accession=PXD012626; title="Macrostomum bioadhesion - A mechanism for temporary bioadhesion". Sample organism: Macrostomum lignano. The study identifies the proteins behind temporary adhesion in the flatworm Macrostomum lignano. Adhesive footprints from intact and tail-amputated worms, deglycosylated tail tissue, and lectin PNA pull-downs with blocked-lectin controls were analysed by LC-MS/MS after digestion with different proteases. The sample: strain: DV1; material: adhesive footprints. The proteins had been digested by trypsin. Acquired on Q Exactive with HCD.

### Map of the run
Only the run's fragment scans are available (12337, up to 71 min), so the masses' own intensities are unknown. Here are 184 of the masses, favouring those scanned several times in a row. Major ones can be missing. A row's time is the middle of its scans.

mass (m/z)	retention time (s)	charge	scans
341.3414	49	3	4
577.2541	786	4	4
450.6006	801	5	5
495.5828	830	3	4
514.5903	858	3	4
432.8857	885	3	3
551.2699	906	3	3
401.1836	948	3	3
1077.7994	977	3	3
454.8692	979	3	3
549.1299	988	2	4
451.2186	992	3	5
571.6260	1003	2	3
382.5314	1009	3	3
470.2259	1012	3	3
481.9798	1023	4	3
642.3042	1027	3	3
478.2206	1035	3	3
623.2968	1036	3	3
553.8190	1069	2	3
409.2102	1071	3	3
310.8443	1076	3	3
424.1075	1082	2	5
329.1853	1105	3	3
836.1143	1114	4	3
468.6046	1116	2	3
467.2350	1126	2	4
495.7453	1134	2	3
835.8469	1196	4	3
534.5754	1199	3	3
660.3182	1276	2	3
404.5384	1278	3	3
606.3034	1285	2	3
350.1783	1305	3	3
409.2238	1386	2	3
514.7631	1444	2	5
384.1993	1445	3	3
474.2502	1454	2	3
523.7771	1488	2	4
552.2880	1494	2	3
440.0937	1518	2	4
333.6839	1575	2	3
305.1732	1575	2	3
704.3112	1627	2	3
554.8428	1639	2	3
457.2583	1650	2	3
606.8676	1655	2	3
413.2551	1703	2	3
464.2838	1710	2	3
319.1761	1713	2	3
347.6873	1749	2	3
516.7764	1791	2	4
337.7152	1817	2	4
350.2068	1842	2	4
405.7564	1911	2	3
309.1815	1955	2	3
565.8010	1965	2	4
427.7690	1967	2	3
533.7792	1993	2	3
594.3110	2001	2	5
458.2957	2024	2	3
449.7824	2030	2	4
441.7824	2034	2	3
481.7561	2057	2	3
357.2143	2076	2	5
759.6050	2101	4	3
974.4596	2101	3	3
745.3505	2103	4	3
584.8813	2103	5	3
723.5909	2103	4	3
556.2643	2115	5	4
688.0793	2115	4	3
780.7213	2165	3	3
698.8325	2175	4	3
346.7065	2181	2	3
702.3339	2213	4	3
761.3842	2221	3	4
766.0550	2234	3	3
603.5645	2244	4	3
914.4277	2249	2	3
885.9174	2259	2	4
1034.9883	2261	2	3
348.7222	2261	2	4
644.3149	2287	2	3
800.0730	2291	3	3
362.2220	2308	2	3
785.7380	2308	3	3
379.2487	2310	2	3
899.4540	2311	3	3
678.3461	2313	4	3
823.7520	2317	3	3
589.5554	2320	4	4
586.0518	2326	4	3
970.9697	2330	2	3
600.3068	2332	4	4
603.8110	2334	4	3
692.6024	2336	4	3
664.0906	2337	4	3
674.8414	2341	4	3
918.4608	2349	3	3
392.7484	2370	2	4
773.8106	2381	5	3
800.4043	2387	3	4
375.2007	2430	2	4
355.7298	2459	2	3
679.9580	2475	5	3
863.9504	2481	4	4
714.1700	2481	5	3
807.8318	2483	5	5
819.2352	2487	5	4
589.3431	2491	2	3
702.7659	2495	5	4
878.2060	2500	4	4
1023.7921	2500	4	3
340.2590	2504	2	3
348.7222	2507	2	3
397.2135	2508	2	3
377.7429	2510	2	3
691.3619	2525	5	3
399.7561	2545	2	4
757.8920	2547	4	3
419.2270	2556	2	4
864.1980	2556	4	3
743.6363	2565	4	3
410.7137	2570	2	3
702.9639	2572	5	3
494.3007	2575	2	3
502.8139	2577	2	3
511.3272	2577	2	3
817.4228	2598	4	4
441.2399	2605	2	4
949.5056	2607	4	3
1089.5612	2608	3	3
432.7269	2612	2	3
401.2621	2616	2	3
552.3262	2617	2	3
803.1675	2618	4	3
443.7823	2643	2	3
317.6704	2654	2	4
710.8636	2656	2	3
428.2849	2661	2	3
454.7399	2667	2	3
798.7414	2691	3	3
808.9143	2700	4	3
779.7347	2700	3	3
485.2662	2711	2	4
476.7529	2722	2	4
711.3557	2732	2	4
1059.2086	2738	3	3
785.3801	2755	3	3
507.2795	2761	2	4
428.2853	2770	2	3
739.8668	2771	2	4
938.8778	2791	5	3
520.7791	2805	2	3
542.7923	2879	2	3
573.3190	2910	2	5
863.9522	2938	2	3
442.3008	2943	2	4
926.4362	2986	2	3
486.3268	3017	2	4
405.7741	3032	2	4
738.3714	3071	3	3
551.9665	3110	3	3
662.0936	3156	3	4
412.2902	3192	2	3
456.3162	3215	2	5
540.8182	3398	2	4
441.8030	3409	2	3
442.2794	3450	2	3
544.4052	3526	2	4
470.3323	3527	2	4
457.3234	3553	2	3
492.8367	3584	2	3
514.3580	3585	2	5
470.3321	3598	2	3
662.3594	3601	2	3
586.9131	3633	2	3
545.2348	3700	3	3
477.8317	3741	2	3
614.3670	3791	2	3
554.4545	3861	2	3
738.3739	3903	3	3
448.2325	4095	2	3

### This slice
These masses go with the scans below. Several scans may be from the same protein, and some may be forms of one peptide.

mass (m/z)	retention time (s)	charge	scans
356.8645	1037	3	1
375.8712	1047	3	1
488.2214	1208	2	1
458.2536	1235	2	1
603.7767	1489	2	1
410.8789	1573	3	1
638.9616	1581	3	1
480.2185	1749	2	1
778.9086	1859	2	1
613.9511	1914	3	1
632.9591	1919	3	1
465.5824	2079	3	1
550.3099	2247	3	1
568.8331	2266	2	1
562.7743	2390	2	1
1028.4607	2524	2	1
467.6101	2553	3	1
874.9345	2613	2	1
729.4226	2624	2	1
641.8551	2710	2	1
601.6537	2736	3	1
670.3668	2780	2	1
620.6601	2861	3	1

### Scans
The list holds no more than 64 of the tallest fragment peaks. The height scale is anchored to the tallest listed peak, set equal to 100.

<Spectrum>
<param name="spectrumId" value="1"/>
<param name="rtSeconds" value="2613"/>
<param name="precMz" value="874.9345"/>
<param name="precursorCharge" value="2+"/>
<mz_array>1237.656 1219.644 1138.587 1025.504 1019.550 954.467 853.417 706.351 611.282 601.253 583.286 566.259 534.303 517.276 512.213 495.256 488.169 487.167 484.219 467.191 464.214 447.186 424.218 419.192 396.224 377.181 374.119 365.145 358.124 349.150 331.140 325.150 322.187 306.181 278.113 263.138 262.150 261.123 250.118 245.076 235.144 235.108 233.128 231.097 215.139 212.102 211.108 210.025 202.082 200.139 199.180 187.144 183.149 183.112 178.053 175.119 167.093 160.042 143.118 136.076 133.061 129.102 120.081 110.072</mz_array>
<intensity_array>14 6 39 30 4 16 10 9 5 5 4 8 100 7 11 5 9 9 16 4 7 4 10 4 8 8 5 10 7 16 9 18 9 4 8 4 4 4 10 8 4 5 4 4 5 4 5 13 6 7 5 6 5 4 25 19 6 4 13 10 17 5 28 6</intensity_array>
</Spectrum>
Suggested sequence: FSNYVIATFGDPYVR
Confidence in the match: 99%
Source protein: VWFA domain-containing protein (BOX15_Mlig022224g1, A0A267GJ37)
Assigned peaks:
  175.119 y1+
  534.303 y4+
  706.351 y6+
  853.417 y7+
  954.467 y8+
  1025.504 y9+
  1138.587 y10+
  1237.656 y11+
  235.108 b2+
  349.150 b3+
  512.213 b4+
  611.282 b5+
  517.276 y4-NH3+
  1219.644 y11-H2O+
  331.140 b3-H2O+
  484.219 a4+
  583.286 a5+
  202.082 int SN
  233.128 int PY-CO
  235.144 int YV-CO
  250.118 int NY-CO
  261.123 int PY
  263.138 int YV
  278.113 int NY
  365.145 int SNY
  377.181 int NYV
  464.214 int SNYV
  120.081 Imm-F
  136.076 Imm-Y

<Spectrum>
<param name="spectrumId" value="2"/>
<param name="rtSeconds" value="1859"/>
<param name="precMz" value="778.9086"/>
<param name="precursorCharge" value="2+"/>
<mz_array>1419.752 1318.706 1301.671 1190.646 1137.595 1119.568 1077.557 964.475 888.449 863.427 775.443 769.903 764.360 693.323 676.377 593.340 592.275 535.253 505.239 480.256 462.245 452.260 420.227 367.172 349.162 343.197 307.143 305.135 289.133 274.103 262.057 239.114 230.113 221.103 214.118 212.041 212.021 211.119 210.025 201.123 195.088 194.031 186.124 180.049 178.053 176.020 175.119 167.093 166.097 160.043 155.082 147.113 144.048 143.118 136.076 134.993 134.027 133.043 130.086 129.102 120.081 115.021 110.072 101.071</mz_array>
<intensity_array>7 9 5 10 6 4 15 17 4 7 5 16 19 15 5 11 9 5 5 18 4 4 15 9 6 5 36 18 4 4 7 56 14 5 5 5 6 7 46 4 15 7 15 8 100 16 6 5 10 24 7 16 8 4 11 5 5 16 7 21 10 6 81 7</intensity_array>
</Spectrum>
Suggested sequence: HTQIITVATGDLC[+57.0215]K
Confidence in the match: 99%
Source protein: VWFA domain-containing protein (BOX15_Mlig022224g1, A0A267GJ37)
Assigned peaks:
  147.113 y1+
  307.143 y2+
  420.227 y3+
  535.253 y4+
  592.275 y5+
  693.323 y6+
  764.360 y7+
  863.427 y8+
  964.475 y9+
  1077.557 y10+
  1190.646 y11+
  1318.706 y12+
  1419.752 y13+
  239.114 b2+
  367.172 b3+
  480.256 b4+
  593.340 b5+
  1137.595 b11+
  129.102 y1-H2O+
  130.086 y1-NH3+
  289.133 y2-H2O+
  1301.671 y12-NH3+
  221.103 b2-H2O+
  349.162 b3-H2O+
  462.245 b4-H2O+
  676.377 b6-H2O+
  775.443 b7-H2O+
  1119.568 b11-H2O+
  211.119 a2+
  452.260 a4+
  769.903 parent-H2O++
  201.123 int TV
  230.113 int TQ
  274.103 int TGD
  343.197 int TQI
  101.071 Imm-Q
  110.072 Imm-H
  133.043 Imm-C(cam)

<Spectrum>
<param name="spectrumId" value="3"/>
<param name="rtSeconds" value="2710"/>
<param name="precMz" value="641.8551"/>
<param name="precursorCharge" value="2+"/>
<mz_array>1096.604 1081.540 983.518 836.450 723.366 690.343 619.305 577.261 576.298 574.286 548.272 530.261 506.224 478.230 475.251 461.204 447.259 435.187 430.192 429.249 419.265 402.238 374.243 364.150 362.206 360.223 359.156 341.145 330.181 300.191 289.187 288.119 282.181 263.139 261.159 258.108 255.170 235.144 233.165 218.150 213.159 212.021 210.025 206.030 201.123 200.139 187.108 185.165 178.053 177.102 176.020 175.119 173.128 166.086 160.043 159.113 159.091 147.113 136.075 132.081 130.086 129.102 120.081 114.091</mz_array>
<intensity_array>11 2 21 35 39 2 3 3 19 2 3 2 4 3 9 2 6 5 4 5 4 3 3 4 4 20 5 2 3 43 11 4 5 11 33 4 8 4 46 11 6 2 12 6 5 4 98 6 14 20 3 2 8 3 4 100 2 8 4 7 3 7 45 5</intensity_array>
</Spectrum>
Suggested sequence: SVLFLFTDAAAK
Confidence in the match: 99%
Source protein: VWFA domain-containing protein (BOX15_Mlig022224g1, A0A267GJ37)
Assigned peaks:
  147.113 y1+
  218.150 y2+
  289.187 y3+
  360.223 y4+
  475.251 y5+
  576.298 y6+
  723.366 y7+
  836.450 y8+
  983.518 y9+
  1096.604 y10+
  187.108 b2+
  300.191 b3+
  447.259 b4+
  129.102 y1-H2O+
  130.086 y1-NH3+
  200.139 y2-H2O+
  201.123 y2-NH3+
  282.181 b3-H2O+
  429.249 b4-H2O+
  159.113 a2+
  419.265 a4+
  185.165 int VL-CO
  213.159 int VL
  233.165 int LF-CO
  258.108 int DAA
  261.159 int LF
  288.119 int TDA
  359.156 int TDAA
  362.206 int LFT
  364.150 int FTD
  374.243 int LFL
  435.187 int FTDA
  120.081 Imm-F

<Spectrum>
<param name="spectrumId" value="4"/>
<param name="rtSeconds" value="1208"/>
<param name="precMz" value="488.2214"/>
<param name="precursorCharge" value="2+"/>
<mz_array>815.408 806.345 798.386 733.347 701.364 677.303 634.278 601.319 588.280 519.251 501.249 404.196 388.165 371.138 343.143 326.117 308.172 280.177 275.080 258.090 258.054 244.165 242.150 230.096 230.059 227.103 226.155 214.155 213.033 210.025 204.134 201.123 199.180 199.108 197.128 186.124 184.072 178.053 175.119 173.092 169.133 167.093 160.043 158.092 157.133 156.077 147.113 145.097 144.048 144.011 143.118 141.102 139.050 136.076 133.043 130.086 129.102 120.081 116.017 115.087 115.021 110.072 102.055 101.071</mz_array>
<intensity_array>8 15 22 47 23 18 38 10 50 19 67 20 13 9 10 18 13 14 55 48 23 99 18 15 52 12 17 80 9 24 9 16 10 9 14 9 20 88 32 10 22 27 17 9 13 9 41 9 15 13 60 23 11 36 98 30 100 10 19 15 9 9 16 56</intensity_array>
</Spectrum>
Suggested sequence: C[+57.0215]NLSPC[+57.0215]PK
Confidence in the match: 99%
Source protein: VWFA domain-containing protein (BOX15_Mlig022224g1, A0A267GJ37)
Assigned peaks:
  147.113 y1+
  244.165 y2+
  404.196 y3+
  501.249 y4+
  588.280 y5+
  701.364 y6+
  815.408 y7+
  275.080 b2+
  388.165 b3+
  129.102 y1-H2O+
  130.086 y1-NH3+
  226.155 y2-H2O+
  798.386 y7-NH3+
  258.054 b2-NH3+
  371.138 b3-NH3+
  133.043 a1+

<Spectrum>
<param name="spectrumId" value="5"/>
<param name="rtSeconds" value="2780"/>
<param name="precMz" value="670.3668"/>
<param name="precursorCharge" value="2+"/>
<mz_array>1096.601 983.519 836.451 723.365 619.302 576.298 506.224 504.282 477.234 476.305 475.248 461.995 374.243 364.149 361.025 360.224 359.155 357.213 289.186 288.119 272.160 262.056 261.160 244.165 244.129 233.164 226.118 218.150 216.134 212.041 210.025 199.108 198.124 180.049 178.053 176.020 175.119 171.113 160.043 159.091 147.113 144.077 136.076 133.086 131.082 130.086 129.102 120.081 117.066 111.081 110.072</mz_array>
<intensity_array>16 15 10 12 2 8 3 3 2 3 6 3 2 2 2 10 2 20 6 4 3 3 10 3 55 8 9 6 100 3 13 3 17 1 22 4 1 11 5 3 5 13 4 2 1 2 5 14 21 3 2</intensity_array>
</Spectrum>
Compared with scan 3, the neutral mass is about 57.02 Da heavier. Recurring here: that scan's y3+, y4+, y5+, y6+, y7+, y8+, y9+ and y10+. Shifted by that mass: scan 3's b2+ to 244.129, b3+ to 357.213, b4+ to 504.282.
Suggested sequence: [+57.0215]-SVLFLFTDAAAK
Confidence in the match: 70%
Source protein: VWFA domain-containing protein (BOX15_Mlig022224g1, A0A267GJ37), if the peptide is right
Assigned peaks:
  147.113 y1+
  218.150 y2+
  289.186 y3+
  360.224 y4+
  475.248 y5+
  576.298 y6+
  723.365 y7+
  836.451 y8+
  983.519 y9+
  1096.601 y10+
  244.129 b2+
  357.213 b3+
  504.282 b4+
  129.102 y1-H2O+
  130.086 y1-NH3+
  272.160 y3-NH3+
  226.118 b2-H2O+
  117.066 a1+
  216.134 a2+
  233.164 int LF-CO
  261.160 int LF
  288.119 int TDA
  359.155 int TDAA
  364.149 int FTD
  374.243 int LFL
  477.234 int LFTD
  120.081 Imm-F

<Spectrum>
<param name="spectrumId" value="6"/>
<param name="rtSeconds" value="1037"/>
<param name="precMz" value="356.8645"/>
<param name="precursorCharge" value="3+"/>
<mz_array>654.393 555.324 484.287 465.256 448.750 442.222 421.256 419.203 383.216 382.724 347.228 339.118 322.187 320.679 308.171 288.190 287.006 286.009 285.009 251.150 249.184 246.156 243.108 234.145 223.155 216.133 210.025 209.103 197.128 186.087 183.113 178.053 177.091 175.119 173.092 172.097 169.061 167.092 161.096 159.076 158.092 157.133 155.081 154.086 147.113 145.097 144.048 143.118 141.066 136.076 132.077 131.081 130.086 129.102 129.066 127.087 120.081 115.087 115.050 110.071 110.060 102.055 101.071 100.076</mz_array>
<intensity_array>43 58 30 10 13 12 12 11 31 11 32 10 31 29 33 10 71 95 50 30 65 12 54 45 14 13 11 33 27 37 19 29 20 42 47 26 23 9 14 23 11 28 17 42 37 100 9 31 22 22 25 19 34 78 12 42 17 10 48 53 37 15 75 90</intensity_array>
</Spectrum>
Suggested sequence: ATGGQVAHLSK
Confidence in the match: 99%
Source protein: VWFA domain-containing protein (BOX15_Mlig022224g1, A0A267GJ37)
Assigned peaks:
  147.113 y1+
  234.145 y2+
  347.228 y3+
  484.287 y4+
  555.324 y5+
  654.393 y6+
  448.750 y9++
  173.092 b2+
  129.102 y1-H2O+
  130.086 y1-NH3+
  216.133 y2-H2O+
  382.724 y7-H2O++
  383.216 y7-NH3++
  155.081 b2-H2O+
  145.097 a2+
  243.108 int GGQ
  308.171 int VAH
  322.187 int AHL
  421.256 int VAHL
  101.071 Imm-Q
  110.071 Imm-H

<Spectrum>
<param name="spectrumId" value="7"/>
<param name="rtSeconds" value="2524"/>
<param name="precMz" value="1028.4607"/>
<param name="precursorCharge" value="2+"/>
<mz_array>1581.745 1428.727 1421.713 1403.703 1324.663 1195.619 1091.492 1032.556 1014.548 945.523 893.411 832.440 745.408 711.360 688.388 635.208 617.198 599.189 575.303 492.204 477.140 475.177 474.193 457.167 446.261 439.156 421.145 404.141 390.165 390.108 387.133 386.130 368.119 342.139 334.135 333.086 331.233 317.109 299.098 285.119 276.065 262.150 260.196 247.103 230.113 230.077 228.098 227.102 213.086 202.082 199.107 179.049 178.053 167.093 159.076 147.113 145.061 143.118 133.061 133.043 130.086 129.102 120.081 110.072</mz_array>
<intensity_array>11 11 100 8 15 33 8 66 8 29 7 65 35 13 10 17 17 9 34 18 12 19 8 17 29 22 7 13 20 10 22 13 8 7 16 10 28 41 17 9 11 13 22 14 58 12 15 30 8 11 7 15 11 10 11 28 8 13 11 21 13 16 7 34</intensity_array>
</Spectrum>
Suggested sequence: ASSGGDC[+57.0215]PEYSLSGIEDALK
Confidence in the match: 99%
Source protein: VWFA domain-containing protein (BOX15_Mlig022224g1, A0A267GJ37)
Assigned peaks:
  147.113 y1+
  260.196 y2+
  331.233 y3+
  446.261 y4+
  575.303 y5+
  688.388 y6+
  745.408 y7+
  832.440 y8+
  945.523 y9+
  1032.556 y10+
  1195.619 y11+
  1324.663 y12+
  1421.713 y13+
  711.360 y13++
  1581.745 y14+
  159.076 b2+
  475.177 b6+
  635.208 b7+
  129.102 y1-H2O+
  130.086 y1-NH3+
  1014.548 y10-H2O+
  1403.703 y13-H2O+
  228.098 b3-H2O+
  285.119 b4-H2O+
  342.139 b5-H2O+
  457.167 b6-H2O+
  617.198 b7-H2O+
  145.061 int SG
  199.107 int PE-CO
  202.082 int SGG
  227.102 int PE
  230.077 int GGD
  276.065 int DC[+57.0215]
  317.109 int SGGD
  333.086 int GDC[+57.0215]
  387.133 int C[+57.0215]PE
  390.108 int GGDC[+57.0215]
  390.165 int PEY
  133.043 Imm-C(cam)

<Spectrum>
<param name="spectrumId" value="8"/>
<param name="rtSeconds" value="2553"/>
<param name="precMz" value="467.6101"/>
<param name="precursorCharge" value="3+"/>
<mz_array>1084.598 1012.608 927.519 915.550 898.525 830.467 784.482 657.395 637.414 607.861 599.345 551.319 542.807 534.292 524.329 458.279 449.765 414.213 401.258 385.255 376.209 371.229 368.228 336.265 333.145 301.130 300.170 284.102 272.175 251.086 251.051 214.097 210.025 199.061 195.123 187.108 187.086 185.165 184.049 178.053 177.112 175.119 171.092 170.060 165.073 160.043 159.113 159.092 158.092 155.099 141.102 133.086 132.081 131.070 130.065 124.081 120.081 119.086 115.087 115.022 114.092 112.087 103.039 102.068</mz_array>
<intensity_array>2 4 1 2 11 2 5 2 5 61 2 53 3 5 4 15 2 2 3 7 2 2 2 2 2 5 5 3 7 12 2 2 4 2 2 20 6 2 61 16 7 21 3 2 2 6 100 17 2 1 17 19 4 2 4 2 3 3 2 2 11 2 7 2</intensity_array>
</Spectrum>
Suggested sequence: SVIWNFIRPIR
Confidence in the match: 99%
Source protein: VWFA domain-containing protein (BOX15_Mlig022224g1, A0A267GJ37)
Assigned peaks:
  175.119 y1+
  385.255 y3+
  401.258 y6++
  915.550 y7+
  458.279 y7++
  551.319 y8++
  607.861 y9++
  657.395 y10++
  187.108 b2+
  158.092 y1-NH3+
  368.228 y3-NH3+
  524.329 y4-NH3+
  637.414 y5-NH3+
  784.482 y6-NH3+
  898.525 y7-NH3+
  449.765 y7-NH3++
  1084.598 y8-NH3+
  542.807 y8-NH3++
  599.345 y9-NH3++
  159.113 a2+
  272.175 int IW-CO
  300.170 int IW
  301.130 int WN
  414.213 int IWN
  112.087 Imm-R-NH3
  120.081 Imm-F
  159.092 Imm-W

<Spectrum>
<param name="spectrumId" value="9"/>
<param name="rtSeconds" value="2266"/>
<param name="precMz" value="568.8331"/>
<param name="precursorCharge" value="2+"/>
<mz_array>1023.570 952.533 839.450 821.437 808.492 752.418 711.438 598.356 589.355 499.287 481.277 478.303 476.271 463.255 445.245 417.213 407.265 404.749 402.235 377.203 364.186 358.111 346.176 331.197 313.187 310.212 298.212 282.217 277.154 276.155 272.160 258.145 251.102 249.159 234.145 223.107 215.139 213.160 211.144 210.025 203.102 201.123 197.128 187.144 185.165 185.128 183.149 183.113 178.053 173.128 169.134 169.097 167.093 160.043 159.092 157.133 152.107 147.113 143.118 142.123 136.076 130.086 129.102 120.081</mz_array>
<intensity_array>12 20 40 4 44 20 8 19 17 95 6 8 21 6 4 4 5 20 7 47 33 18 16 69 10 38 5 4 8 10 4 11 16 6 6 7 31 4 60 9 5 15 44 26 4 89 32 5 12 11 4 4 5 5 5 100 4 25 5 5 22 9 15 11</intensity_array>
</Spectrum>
Suggested sequence: LALSYLVTEK
Confidence in the match: 99%
Source protein: VWFA domain-containing protein (BOX15_Mlig022224g1, A0A267GJ37)
Assigned peaks:
  147.113 y1+
  276.155 y2+
  377.203 y3+
  476.271 y4+
  589.355 y5+
  752.418 y6+
  839.450 y7+
  952.533 y8+
  1023.570 y9+
  185.128 b2+
  298.212 b3+
  129.102 y1-H2O+
  130.086 y1-NH3+
  258.145 y2-H2O+
  821.437 y7-H2O+
  157.133 a2+
  272.160 int ALS
  346.176 int LSY-H2O
  364.186 int LSY
  463.255 int SYLV
  136.076 Imm-Y

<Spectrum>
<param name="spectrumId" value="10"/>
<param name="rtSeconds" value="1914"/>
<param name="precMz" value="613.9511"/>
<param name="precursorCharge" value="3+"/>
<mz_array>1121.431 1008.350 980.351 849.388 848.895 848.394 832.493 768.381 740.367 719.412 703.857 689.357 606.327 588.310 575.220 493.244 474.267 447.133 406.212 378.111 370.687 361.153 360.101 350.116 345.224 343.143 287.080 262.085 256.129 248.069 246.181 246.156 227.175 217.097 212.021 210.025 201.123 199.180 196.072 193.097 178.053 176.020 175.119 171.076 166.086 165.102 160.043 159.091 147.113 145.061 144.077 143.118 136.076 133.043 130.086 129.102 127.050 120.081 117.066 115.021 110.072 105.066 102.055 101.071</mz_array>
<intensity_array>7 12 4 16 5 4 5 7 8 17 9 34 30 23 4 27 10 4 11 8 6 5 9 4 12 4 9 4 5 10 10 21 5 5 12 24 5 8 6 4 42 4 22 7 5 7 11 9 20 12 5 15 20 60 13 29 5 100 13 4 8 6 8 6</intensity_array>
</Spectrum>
Suggested sequence: GSC[+57.0215]EC[+57.0215]REELLISC[+57.0215]VK
Confidence in the match: 99%
Source protein: VWFA domain-containing protein (BOX15_Mlig022224g1, A0A267GJ37)
Assigned peaks:
  147.113 y1+
  246.181 y2+
  406.212 y3+
  493.244 y4+
  606.327 y5+
  719.412 y6+
  832.493 y7+
  703.857 y11++
  768.381 y12++
  848.394 y13++
  145.061 b2+
  1008.350 b8+
  1121.431 b9+
  129.102 y1-H2O+
  130.086 y1-NH3+
  127.050 b2-H2O+
  287.080 b3-H2O+
  117.066 a2+
  980.351 a8+
  343.143 int ISC[+57.0215]-H2O
  361.153 int ISC[+57.0215]
  575.220 int EC[+57.0215]RE
  102.055 Imm-E
  133.043 Imm-C(cam)
  848.895 y13++ 13C

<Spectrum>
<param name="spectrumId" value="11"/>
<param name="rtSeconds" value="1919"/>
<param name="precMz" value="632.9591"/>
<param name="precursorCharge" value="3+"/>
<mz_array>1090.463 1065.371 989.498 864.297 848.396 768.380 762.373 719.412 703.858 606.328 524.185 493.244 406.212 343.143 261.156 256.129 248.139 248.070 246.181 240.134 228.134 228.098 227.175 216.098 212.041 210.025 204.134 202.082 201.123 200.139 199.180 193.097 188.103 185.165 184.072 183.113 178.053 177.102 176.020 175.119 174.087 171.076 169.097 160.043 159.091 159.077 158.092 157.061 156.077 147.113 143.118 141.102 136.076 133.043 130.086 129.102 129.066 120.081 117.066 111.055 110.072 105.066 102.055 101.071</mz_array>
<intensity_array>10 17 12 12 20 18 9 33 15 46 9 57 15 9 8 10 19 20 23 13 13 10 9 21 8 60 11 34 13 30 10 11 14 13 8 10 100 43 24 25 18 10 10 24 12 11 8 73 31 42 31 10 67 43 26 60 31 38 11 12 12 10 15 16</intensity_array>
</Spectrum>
Against scan 10, the neutral mass is about 57.02 Da heavier. Recurring here: that scan's y2+, y3+, y4+, y5+, y6+, y11++, y12++ and y13++. Moved by the same mass: that scan's b2+ to 202.082, b8+ to 1065.371.
Suggested sequence: [+57.0215]-GSC[+57.0215]EC[+57.0215]REELLISC[+57.0215]VK
Confidence in the match: 70%
Source protein: VWFA domain-containing protein (BOX15_Mlig022224g1, A0A267GJ37), if the peptide is right
Assigned peaks:
  147.113 y1+
  246.181 y2+
  406.212 y3+
  493.244 y4+
  606.328 y5+
  719.412 y6+
  703.858 y11++
  768.380 y12++
  848.396 y13++
  202.082 b2+
  1065.371 b8+
  129.102 y1-H2O+
  130.086 y1-NH3+
  184.072 b2-H2O+
  524.185 b8-H2O++
  174.087 a2+
  102.055 Imm-E
  133.043 Imm-C(cam)

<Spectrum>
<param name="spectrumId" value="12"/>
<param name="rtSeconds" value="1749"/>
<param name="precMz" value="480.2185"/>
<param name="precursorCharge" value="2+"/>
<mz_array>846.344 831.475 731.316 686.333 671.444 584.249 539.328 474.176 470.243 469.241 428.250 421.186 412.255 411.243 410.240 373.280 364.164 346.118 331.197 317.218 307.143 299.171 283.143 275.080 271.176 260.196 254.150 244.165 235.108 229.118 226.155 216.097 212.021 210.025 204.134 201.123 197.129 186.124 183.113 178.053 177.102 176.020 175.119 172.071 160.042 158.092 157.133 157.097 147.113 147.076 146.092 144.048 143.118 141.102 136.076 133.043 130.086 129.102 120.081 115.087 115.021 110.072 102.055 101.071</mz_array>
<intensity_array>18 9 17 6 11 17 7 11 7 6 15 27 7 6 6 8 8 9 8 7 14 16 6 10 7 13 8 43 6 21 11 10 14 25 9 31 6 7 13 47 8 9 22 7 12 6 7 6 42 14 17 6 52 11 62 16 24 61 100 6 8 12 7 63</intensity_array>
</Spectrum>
Suggested sequence: IDFYGGC[+57.0215]K
Confidence in the match: 99%
Source protein: VWFA domain-containing protein (BOX15_Mlig022224g1, A0A267GJ37)
Assigned peaks:
  147.113 y1+
  307.143 y2+
  364.164 y3+
  421.186 y4+
  584.249 y5+
  731.316 y6+
  846.344 y7+
  229.118 b2+
  129.102 y1-H2O+
  130.086 y1-NH3+
  201.123 a2+
  275.080 int GGC[+57.0215]
  120.081 Imm-F
  133.043 Imm-C(cam)
  136.076 Imm-Y

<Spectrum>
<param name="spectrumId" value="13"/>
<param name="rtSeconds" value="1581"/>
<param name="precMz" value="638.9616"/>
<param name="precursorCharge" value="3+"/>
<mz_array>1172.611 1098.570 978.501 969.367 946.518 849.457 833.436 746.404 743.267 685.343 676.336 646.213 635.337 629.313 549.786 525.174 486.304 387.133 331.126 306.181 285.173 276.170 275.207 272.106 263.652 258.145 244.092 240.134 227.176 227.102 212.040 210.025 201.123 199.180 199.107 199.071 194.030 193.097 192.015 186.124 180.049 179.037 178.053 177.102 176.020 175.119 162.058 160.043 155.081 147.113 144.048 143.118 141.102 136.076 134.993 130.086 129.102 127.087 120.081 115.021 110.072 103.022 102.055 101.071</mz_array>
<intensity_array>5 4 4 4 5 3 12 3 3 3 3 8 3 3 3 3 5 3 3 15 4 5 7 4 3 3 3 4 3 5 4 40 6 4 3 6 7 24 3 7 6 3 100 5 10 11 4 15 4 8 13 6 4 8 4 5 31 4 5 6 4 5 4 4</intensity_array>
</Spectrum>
Suggested sequence: C[+39.9949]KDSDGPPEISNEVEKK
Confidence in the match: 40%
Source protein: VWFA domain-containing protein (BOX15_Mlig022224g1, A0A267GJ37), if the peptide is right
Assigned peaks:
  147.113 y1+
  275.207 y2+
  746.404 y6+
  833.436 y7+
  946.518 y8+
  1172.611 y10+
  635.337 y11++
  272.106 b2+
  387.133 b3+
  646.213 b6+
  743.267 b7+
  969.367 b9+
  129.102 y1-H2O+
  130.086 y1-NH3+
  102.055 Imm-E

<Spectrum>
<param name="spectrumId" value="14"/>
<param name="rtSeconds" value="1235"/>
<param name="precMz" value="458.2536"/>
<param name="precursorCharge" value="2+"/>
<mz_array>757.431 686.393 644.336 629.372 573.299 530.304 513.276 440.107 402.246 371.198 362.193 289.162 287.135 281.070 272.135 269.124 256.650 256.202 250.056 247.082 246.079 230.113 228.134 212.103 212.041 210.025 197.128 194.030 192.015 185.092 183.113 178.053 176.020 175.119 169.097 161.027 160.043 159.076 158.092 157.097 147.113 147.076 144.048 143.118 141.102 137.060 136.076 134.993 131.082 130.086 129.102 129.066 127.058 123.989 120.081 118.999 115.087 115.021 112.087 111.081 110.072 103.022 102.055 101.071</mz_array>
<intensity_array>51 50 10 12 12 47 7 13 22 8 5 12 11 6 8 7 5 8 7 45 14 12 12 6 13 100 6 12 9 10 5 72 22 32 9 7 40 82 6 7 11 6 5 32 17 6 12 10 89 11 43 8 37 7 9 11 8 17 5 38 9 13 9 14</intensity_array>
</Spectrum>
Suggested sequence: SAAGVQINR
Confidence in the match: 99%
Source protein: VWFA domain-containing protein (BOX15_Mlig022224g1, A0A267GJ37)
Assigned peaks:
  175.119 y1+
  289.162 y2+
  402.246 y3+
  530.304 y4+
  629.372 y5+
  686.393 y6+
  757.431 y7+
  159.076 b2+
  230.113 b3+
  287.135 b4+
  158.092 y1-NH3+
  272.135 y2-NH3+
  513.276 y4-NH3+
  212.103 b3-H2O+
  269.124 b4-H2O+
  131.082 a2+
  228.134 int AGV
  101.071 Imm-Q
  112.087 Imm-R-NH3

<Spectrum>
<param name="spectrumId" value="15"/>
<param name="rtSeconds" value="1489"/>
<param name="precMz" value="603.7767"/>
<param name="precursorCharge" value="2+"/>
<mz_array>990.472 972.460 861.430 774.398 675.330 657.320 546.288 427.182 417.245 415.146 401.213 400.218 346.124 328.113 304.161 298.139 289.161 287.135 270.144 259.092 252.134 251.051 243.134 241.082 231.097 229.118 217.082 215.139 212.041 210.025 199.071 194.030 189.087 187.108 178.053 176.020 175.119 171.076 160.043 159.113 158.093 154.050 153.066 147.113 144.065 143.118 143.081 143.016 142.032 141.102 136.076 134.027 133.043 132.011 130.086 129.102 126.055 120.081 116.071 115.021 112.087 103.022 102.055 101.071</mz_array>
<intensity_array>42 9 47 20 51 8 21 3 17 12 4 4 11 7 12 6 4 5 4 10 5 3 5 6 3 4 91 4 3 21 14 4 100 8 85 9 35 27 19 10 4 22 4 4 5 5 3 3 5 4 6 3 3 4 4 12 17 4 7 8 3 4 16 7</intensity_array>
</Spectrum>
Suggested sequence: SEESVEEIER
Confidence in the match: 99%
Source protein: VWFA domain-containing protein (BOX15_Mlig022224g1, A0A267GJ37)
Assigned peaks:
  175.119 y1+
  304.161 y2+
  417.245 y3+
  546.288 y4+
  675.330 y5+
  774.398 y6+
  861.430 y7+
  990.472 y8+
  217.082 b2+
  346.124 b3+
  158.093 y1-NH3+
  287.135 y2-NH3+
  400.218 y3-NH3+
  657.320 y5-H2O+
  972.460 y8-H2O+
  199.071 b2-H2O+
  328.113 b3-H2O+
  415.146 b4-H2O+
  189.087 a2+
  159.113 int SV-CO
  187.108 int SV
  215.139 int EI-CO
  229.118 int VE
  231.097 int EE-CO
  241.082 int EE-H2O
  243.134 int EI
  259.092 int EE
  102.055 Imm-E
  112.087 Imm-R-NH3

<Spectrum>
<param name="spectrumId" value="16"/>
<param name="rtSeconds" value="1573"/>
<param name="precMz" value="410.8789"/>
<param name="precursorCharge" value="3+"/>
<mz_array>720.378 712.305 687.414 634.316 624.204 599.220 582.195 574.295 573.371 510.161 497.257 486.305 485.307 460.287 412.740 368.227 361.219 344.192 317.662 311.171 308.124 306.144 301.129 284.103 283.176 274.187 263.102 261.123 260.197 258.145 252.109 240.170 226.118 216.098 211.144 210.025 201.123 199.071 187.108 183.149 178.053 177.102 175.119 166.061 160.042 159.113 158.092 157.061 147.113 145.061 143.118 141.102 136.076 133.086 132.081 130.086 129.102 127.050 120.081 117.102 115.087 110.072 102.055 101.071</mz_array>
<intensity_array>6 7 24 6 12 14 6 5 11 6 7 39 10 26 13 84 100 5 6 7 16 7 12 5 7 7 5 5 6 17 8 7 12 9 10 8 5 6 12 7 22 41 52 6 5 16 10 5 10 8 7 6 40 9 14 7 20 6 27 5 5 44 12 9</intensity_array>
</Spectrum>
Suggested sequence: NEYHNLVSVR
Confidence in the match: 99%
Source protein: VWFA domain-containing protein (BOX15_Mlig022224g1, A0A267GJ37)
Assigned peaks:
  175.119 y1+
  274.187 y2+
  361.219 y3+
  460.287 y4+
  573.371 y5+
  687.414 y6+
  412.740 y7++
  158.092 y1-NH3+
  344.192 y3-NH3+
  216.098 a2+
  102.055 Imm-E
  110.072 Imm-H
  136.076 Imm-Y

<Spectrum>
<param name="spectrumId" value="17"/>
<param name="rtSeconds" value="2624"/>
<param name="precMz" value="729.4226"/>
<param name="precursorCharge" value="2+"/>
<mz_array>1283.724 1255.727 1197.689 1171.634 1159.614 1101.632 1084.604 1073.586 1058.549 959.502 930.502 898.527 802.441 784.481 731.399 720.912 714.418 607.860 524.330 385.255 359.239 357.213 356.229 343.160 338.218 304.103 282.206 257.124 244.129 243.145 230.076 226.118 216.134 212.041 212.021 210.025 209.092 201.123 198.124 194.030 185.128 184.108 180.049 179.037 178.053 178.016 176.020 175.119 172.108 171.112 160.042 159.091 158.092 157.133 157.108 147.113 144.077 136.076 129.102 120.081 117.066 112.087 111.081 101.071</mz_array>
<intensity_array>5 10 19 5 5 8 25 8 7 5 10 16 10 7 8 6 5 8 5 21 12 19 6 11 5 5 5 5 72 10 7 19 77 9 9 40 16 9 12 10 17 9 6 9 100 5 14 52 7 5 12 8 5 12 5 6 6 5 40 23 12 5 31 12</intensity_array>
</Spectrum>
Suggested sequence: [+57.0215]-SVIWNFIRPIR
Confidence in the match: 40%
Source protein: VWFA domain-containing protein (BOX15_Mlig022224g1, A0A267GJ37), if the peptide is right
Assigned peaks:
  175.119 y1+
  385.255 y3+
  1101.632 y8+
  607.860 y9++
  244.129 b2+
  357.213 b3+
  1073.586 b8+
  1283.724 b10+
  157.108 y1-H2O+
  158.092 y1-NH3+
  524.330 y4-NH3+
  784.481 y6-NH3+
  898.527 y7-NH3+
  1084.604 y8-NH3+
  1197.689 y9-NH3+
  226.118 b2-H2O+
  117.066 a1+
  216.134 a2+
  1255.727 a10+
  720.912 parent-NH3++
  112.087 Imm-R-NH3
  120.081 Imm-F
  159.091 Imm-W

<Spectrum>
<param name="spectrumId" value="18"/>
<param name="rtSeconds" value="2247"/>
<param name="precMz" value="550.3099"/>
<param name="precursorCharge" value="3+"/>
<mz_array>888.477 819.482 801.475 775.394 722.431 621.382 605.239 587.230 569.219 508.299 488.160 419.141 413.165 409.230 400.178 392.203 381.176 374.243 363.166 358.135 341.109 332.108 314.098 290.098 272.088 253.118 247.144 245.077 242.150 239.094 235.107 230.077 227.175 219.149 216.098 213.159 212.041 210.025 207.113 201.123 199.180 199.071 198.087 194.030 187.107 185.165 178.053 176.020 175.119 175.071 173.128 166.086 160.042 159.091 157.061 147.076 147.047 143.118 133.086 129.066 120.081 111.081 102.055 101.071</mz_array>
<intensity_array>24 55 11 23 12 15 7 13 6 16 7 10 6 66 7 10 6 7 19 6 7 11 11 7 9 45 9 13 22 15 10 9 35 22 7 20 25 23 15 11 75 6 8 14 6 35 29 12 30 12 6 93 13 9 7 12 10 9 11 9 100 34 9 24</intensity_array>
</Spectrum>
Suggested sequence: LLFVDNQPTLVPHR
Confidence in the match: 99%
Source protein: VWFA domain-containing protein (BOX15_Mlig022224g1, A0A267GJ37)
Assigned peaks:
  175.119 y1+
  409.230 y3+
  508.299 y4+
  621.382 y5+
  722.431 y6+
  819.482 y7+
  227.175 b2+
  374.243 b3+
  392.203 y3-NH3+
  801.475 y7-H2O+
  199.180 a2+
  358.135 int DNQ
  101.071 Imm-Q
  120.081 Imm-F

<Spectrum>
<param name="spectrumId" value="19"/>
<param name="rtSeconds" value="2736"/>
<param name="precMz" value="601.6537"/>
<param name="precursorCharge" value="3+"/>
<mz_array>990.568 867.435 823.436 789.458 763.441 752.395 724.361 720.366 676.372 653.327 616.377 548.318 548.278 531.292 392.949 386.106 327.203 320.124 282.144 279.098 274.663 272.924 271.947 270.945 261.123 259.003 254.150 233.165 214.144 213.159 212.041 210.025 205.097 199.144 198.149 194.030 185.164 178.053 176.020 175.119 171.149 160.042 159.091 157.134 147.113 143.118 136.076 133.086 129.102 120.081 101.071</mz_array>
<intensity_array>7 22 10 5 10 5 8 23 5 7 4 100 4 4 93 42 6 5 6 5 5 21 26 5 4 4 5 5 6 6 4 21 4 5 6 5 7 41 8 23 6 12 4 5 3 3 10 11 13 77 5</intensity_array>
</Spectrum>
Suggested sequence: FKDYVVALFGDPYIR
Confidence in the match: 99%
Source protein: VWFA domain-containing protein (BOX15_Mlig022224g1, A0A267GJ37)
Assigned peaks:
  175.119 y1+
  548.318 y4+
  274.663 y4++
  720.366 y6+
  867.435 y7+
  653.327 b5+
  752.395 b6+
  823.436 b7+
  531.292 y4-NH3+
  320.124 int FGD
  120.081 Imm-F
  136.076 Imm-Y
Looks chimeric with: VLNLFAVTGIR [z=2] - b2+ 213.159, b3+ 327.203, y6+ 616.377, y7+ 763.441, y9+ 990.568

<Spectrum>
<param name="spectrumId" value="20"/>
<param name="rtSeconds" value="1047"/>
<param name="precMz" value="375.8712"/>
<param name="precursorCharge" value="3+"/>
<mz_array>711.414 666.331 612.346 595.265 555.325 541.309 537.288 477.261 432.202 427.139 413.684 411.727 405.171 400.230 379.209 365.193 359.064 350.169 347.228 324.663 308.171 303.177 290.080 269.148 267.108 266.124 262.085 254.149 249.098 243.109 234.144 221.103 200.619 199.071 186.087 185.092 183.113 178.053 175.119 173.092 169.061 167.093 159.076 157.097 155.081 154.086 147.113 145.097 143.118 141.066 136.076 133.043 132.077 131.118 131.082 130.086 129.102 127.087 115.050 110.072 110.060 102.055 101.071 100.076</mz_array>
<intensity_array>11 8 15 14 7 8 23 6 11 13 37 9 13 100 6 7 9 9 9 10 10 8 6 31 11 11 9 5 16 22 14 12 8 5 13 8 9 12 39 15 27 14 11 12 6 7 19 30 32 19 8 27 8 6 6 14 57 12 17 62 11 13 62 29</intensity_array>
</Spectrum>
Against scan 6, the neutral mass is about 57.02 Da heavier. The peaks in common include scan 6's b2+, y1+, y2+ and y3+. Moved by the same mass, divided by the ion's charge: that scan's y4+ to 541.309, y5+ to 612.346, y6+ to 711.414, y9++ to 477.261.
Suggested sequence: ATGGQVAH[+57.0215]LSK
Confidence in the match: 75%
Source protein: VWFA domain-containing protein (BOX15_Mlig022224g1, A0A267GJ37), if the peptide is right
Assigned peaks:
  147.113 y1+
  234.144 y2+
  347.228 y3+
  541.309 y4+
  612.346 y5+
  711.414 y6+
  477.261 y9++
  173.092 b2+
  129.102 y1-H2O+
  130.086 y1-NH3+
  411.727 y7-NH3++
  155.081 b2-H2O+
  145.097 a2+
  101.071 Imm-Q
  110.072 Imm-H

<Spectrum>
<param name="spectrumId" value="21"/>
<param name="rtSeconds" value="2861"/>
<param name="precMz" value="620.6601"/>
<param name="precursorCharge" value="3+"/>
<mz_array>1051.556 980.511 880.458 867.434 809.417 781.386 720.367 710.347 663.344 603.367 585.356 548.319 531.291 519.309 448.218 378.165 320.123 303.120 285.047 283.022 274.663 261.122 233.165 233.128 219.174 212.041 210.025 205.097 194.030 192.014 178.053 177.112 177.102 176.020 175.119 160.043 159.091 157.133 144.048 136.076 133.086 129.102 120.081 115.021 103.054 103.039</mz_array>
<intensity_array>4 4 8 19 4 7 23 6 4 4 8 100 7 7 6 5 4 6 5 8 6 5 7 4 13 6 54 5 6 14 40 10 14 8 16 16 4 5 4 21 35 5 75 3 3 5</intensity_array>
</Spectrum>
Against scan 19, the neutral mass is about 57.02 Da heavier. Recurring here: that scan's y1+, y4+, y4++, y6+ and y7+. Shifted by that mass: that scan's b5+ to 710.347, b6+ to 809.417, b7+ to 880.458.
Suggested sequence: [+57.0215]-FKDYVVALFGDPYIR
Confidence in the match: 85%
Source protein: VWFA domain-containing protein (BOX15_Mlig022224g1, A0A267GJ37)
Assigned peaks:
  175.119 y1+
  548.319 y4+
  274.663 y4++
  663.344 y5+
  720.367 y6+
  867.434 y7+
  980.511 y8+
  1051.556 y9+
  205.097 b1+
  448.218 b3+
  710.347 b5+
  809.417 b6+
  880.458 b7+
  531.291 y4-NH3+
  177.102 a1+
  233.128 int PY-CO
  261.122 int PY
  320.123 int FGD
  378.165 int DYV
  120.081 Imm-F
  136.076 Imm-Y

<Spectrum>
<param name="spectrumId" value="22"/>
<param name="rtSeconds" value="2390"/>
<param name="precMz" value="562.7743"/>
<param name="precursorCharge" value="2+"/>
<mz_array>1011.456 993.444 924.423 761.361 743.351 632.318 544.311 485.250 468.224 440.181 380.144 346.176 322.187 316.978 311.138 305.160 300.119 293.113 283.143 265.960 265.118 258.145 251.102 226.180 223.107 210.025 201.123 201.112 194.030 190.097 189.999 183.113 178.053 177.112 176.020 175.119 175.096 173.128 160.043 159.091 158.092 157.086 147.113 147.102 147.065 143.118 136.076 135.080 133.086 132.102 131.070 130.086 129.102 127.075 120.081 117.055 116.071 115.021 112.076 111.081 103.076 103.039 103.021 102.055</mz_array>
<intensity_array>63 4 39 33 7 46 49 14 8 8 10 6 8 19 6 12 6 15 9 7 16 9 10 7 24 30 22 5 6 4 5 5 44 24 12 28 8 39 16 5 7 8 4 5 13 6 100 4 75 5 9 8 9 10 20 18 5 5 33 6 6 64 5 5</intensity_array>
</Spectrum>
Suggested sequence: ISYEFYFR
Confidence in the match: 99%
Source protein: VWFA domain-containing protein (BOX15_Mlig022224g1, A0A267GJ37)
Assigned peaks:
  175.119 y1+
  322.187 y2+
  485.250 y3+
  632.318 y4+
  761.361 y5+
  924.423 y6+
  1011.456 y7+
  201.123 b2+
  158.092 y1-NH3+
  305.160 y2-NH3+
  468.224 y3-NH3+
  743.351 y5-H2O+
  993.444 y7-H2O+
  183.113 b2-H2O+
  346.176 b3-H2O+
  173.128 a2+
  223.107 int SY-CO
  251.102 int SY
  265.118 int YE-CO
  283.143 int FY-CO
  293.113 int YE
  311.138 int FY
  380.144 int SYE
  440.181 int YEF
  102.055 Imm-E
  120.081 Imm-F
  136.076 Imm-Y

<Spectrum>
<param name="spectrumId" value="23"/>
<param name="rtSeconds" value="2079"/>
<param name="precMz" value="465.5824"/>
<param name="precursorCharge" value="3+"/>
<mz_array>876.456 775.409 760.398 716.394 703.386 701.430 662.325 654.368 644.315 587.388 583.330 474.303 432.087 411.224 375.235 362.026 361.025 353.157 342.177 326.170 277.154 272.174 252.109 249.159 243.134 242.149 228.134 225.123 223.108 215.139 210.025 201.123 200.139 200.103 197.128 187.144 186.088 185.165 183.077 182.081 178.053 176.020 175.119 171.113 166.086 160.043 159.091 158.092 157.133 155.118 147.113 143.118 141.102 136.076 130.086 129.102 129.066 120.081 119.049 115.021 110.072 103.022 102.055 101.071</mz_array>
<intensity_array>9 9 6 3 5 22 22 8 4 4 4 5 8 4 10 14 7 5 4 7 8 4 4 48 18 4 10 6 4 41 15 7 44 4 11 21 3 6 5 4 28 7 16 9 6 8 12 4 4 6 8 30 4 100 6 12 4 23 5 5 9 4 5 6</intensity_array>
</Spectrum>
Suggested sequence: YIELTIGGHTYK
Confidence in the match: 99%
Source protein: VWFA domain-containing protein (BOX15_Mlig022224g1, A0A267GJ37)
Assigned peaks:
  147.113 y1+
  411.224 y3+
  662.325 y6+
  775.409 y7+
  876.456 y8+
  277.154 b2+
  129.102 y1-H2O+
  130.086 y1-NH3+
  644.315 y6-H2O+
  249.159 a2+
  228.134 int IGG
  252.109 int GGH
  353.157 int GGHT
  102.055 Imm-E
  110.072 Imm-H
  136.076 Imm-Y

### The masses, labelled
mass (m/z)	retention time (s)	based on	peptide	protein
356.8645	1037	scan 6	ATGGQVAHLSK	VWFA domain-containing protein (A0A267GJ37)
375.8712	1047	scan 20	ATGGQVAH[+57.0215]LSK (uncertain)	VWFA domain-containing protein (A0A267GJ37), if the peptide is right
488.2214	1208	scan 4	C[+57.0215]NLSPC[+57.0215]PK	VWFA domain-containing protein (A0A267GJ37)
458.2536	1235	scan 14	SAAGVQINR	VWFA domain-containing protein (A0A267GJ37)
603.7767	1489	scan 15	SEESVEEIER	VWFA domain-containing protein (A0A267GJ37)
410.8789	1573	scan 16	NEYHNLVSVR	VWFA domain-containing protein (A0A267GJ37)
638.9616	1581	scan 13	C[+39.9949]KDSDGPPEISNEVEKK (only a guess)	VWFA domain-containing protein (A0A267GJ37), if the peptide is right
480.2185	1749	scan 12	IDFYGGC[+57.0215]K	VWFA domain-containing protein (A0A267GJ37)
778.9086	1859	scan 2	HTQIITVATGDLC[+57.0215]K	VWFA domain-containing protein (A0A267GJ37)
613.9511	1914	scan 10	GSC[+57.0215]EC[+57.0215]REELLISC[+57.0215]VK	VWFA domain-containing protein (A0A267GJ37)
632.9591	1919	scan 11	[+57.0215]-GSC[+57.0215]EC[+57.0215]REELLISC[+57.0215]VK (uncertain)	VWFA domain-containing protein (A0A267GJ37), if the peptide is right
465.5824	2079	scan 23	YIELTIGGHTYK	VWFA domain-containing protein (A0A267GJ37)
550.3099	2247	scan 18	LLFVDNQPTLVPHR	VWFA domain-containing protein (A0A267GJ37)
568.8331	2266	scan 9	LALSYLVTEK	VWFA domain-containing protein (A0A267GJ37)
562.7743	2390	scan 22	ISYEFYFR	VWFA domain-containing protein (A0A267GJ37)
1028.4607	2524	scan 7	ASSGGDC[+57.0215]PEYSLSGIEDALK	VWFA domain-containing protein (A0A267GJ37)
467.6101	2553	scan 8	SVIWNFIRPIR	VWFA domain-containing protein (A0A267GJ37)
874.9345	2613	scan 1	FSNYVIATFGDPYVR	VWFA domain-containing protein (A0A267GJ37)
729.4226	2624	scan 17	[+57.0215]-SVIWNFIRPIR (only a guess)	VWFA domain-containing protein (A0A267GJ37), if the peptide is right
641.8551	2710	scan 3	SVLFLFTDAAAK	VWFA domain-containing protein (A0A267GJ37)
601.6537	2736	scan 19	FKDYVVALFGDPYIR	VWFA domain-containing protein (A0A267GJ37)
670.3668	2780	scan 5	[+57.0215]-SVLFLFTDAAAK (uncertain)	VWFA domain-containing protein (A0A267GJ37), if the peptide is right
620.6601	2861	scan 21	[+57.0215]-FKDYVVALFGDPYIR	VWFA domain-containing protein (A0A267GJ37)

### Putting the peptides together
- Scans 1, 2, 3, 4, 6, 7, 8, 9, 10, 12, 14, 15, 16, 18, 19, 21, 22 and 23: 17 peptides of VWFA domain-containing protein (BOX15_Mlig022224g1, A0A267GJ37). These scans cover residues 94-108, 117-147, 153-164, 199-208, 338-352, 425-438, 454-464, 500-514, 660-667, 749-756, 793-804, 810-823, 855-863, 904-923 and 966-973 of its 4112 residues. Scans 5, 11, 13, 17 and 20 may belong here too.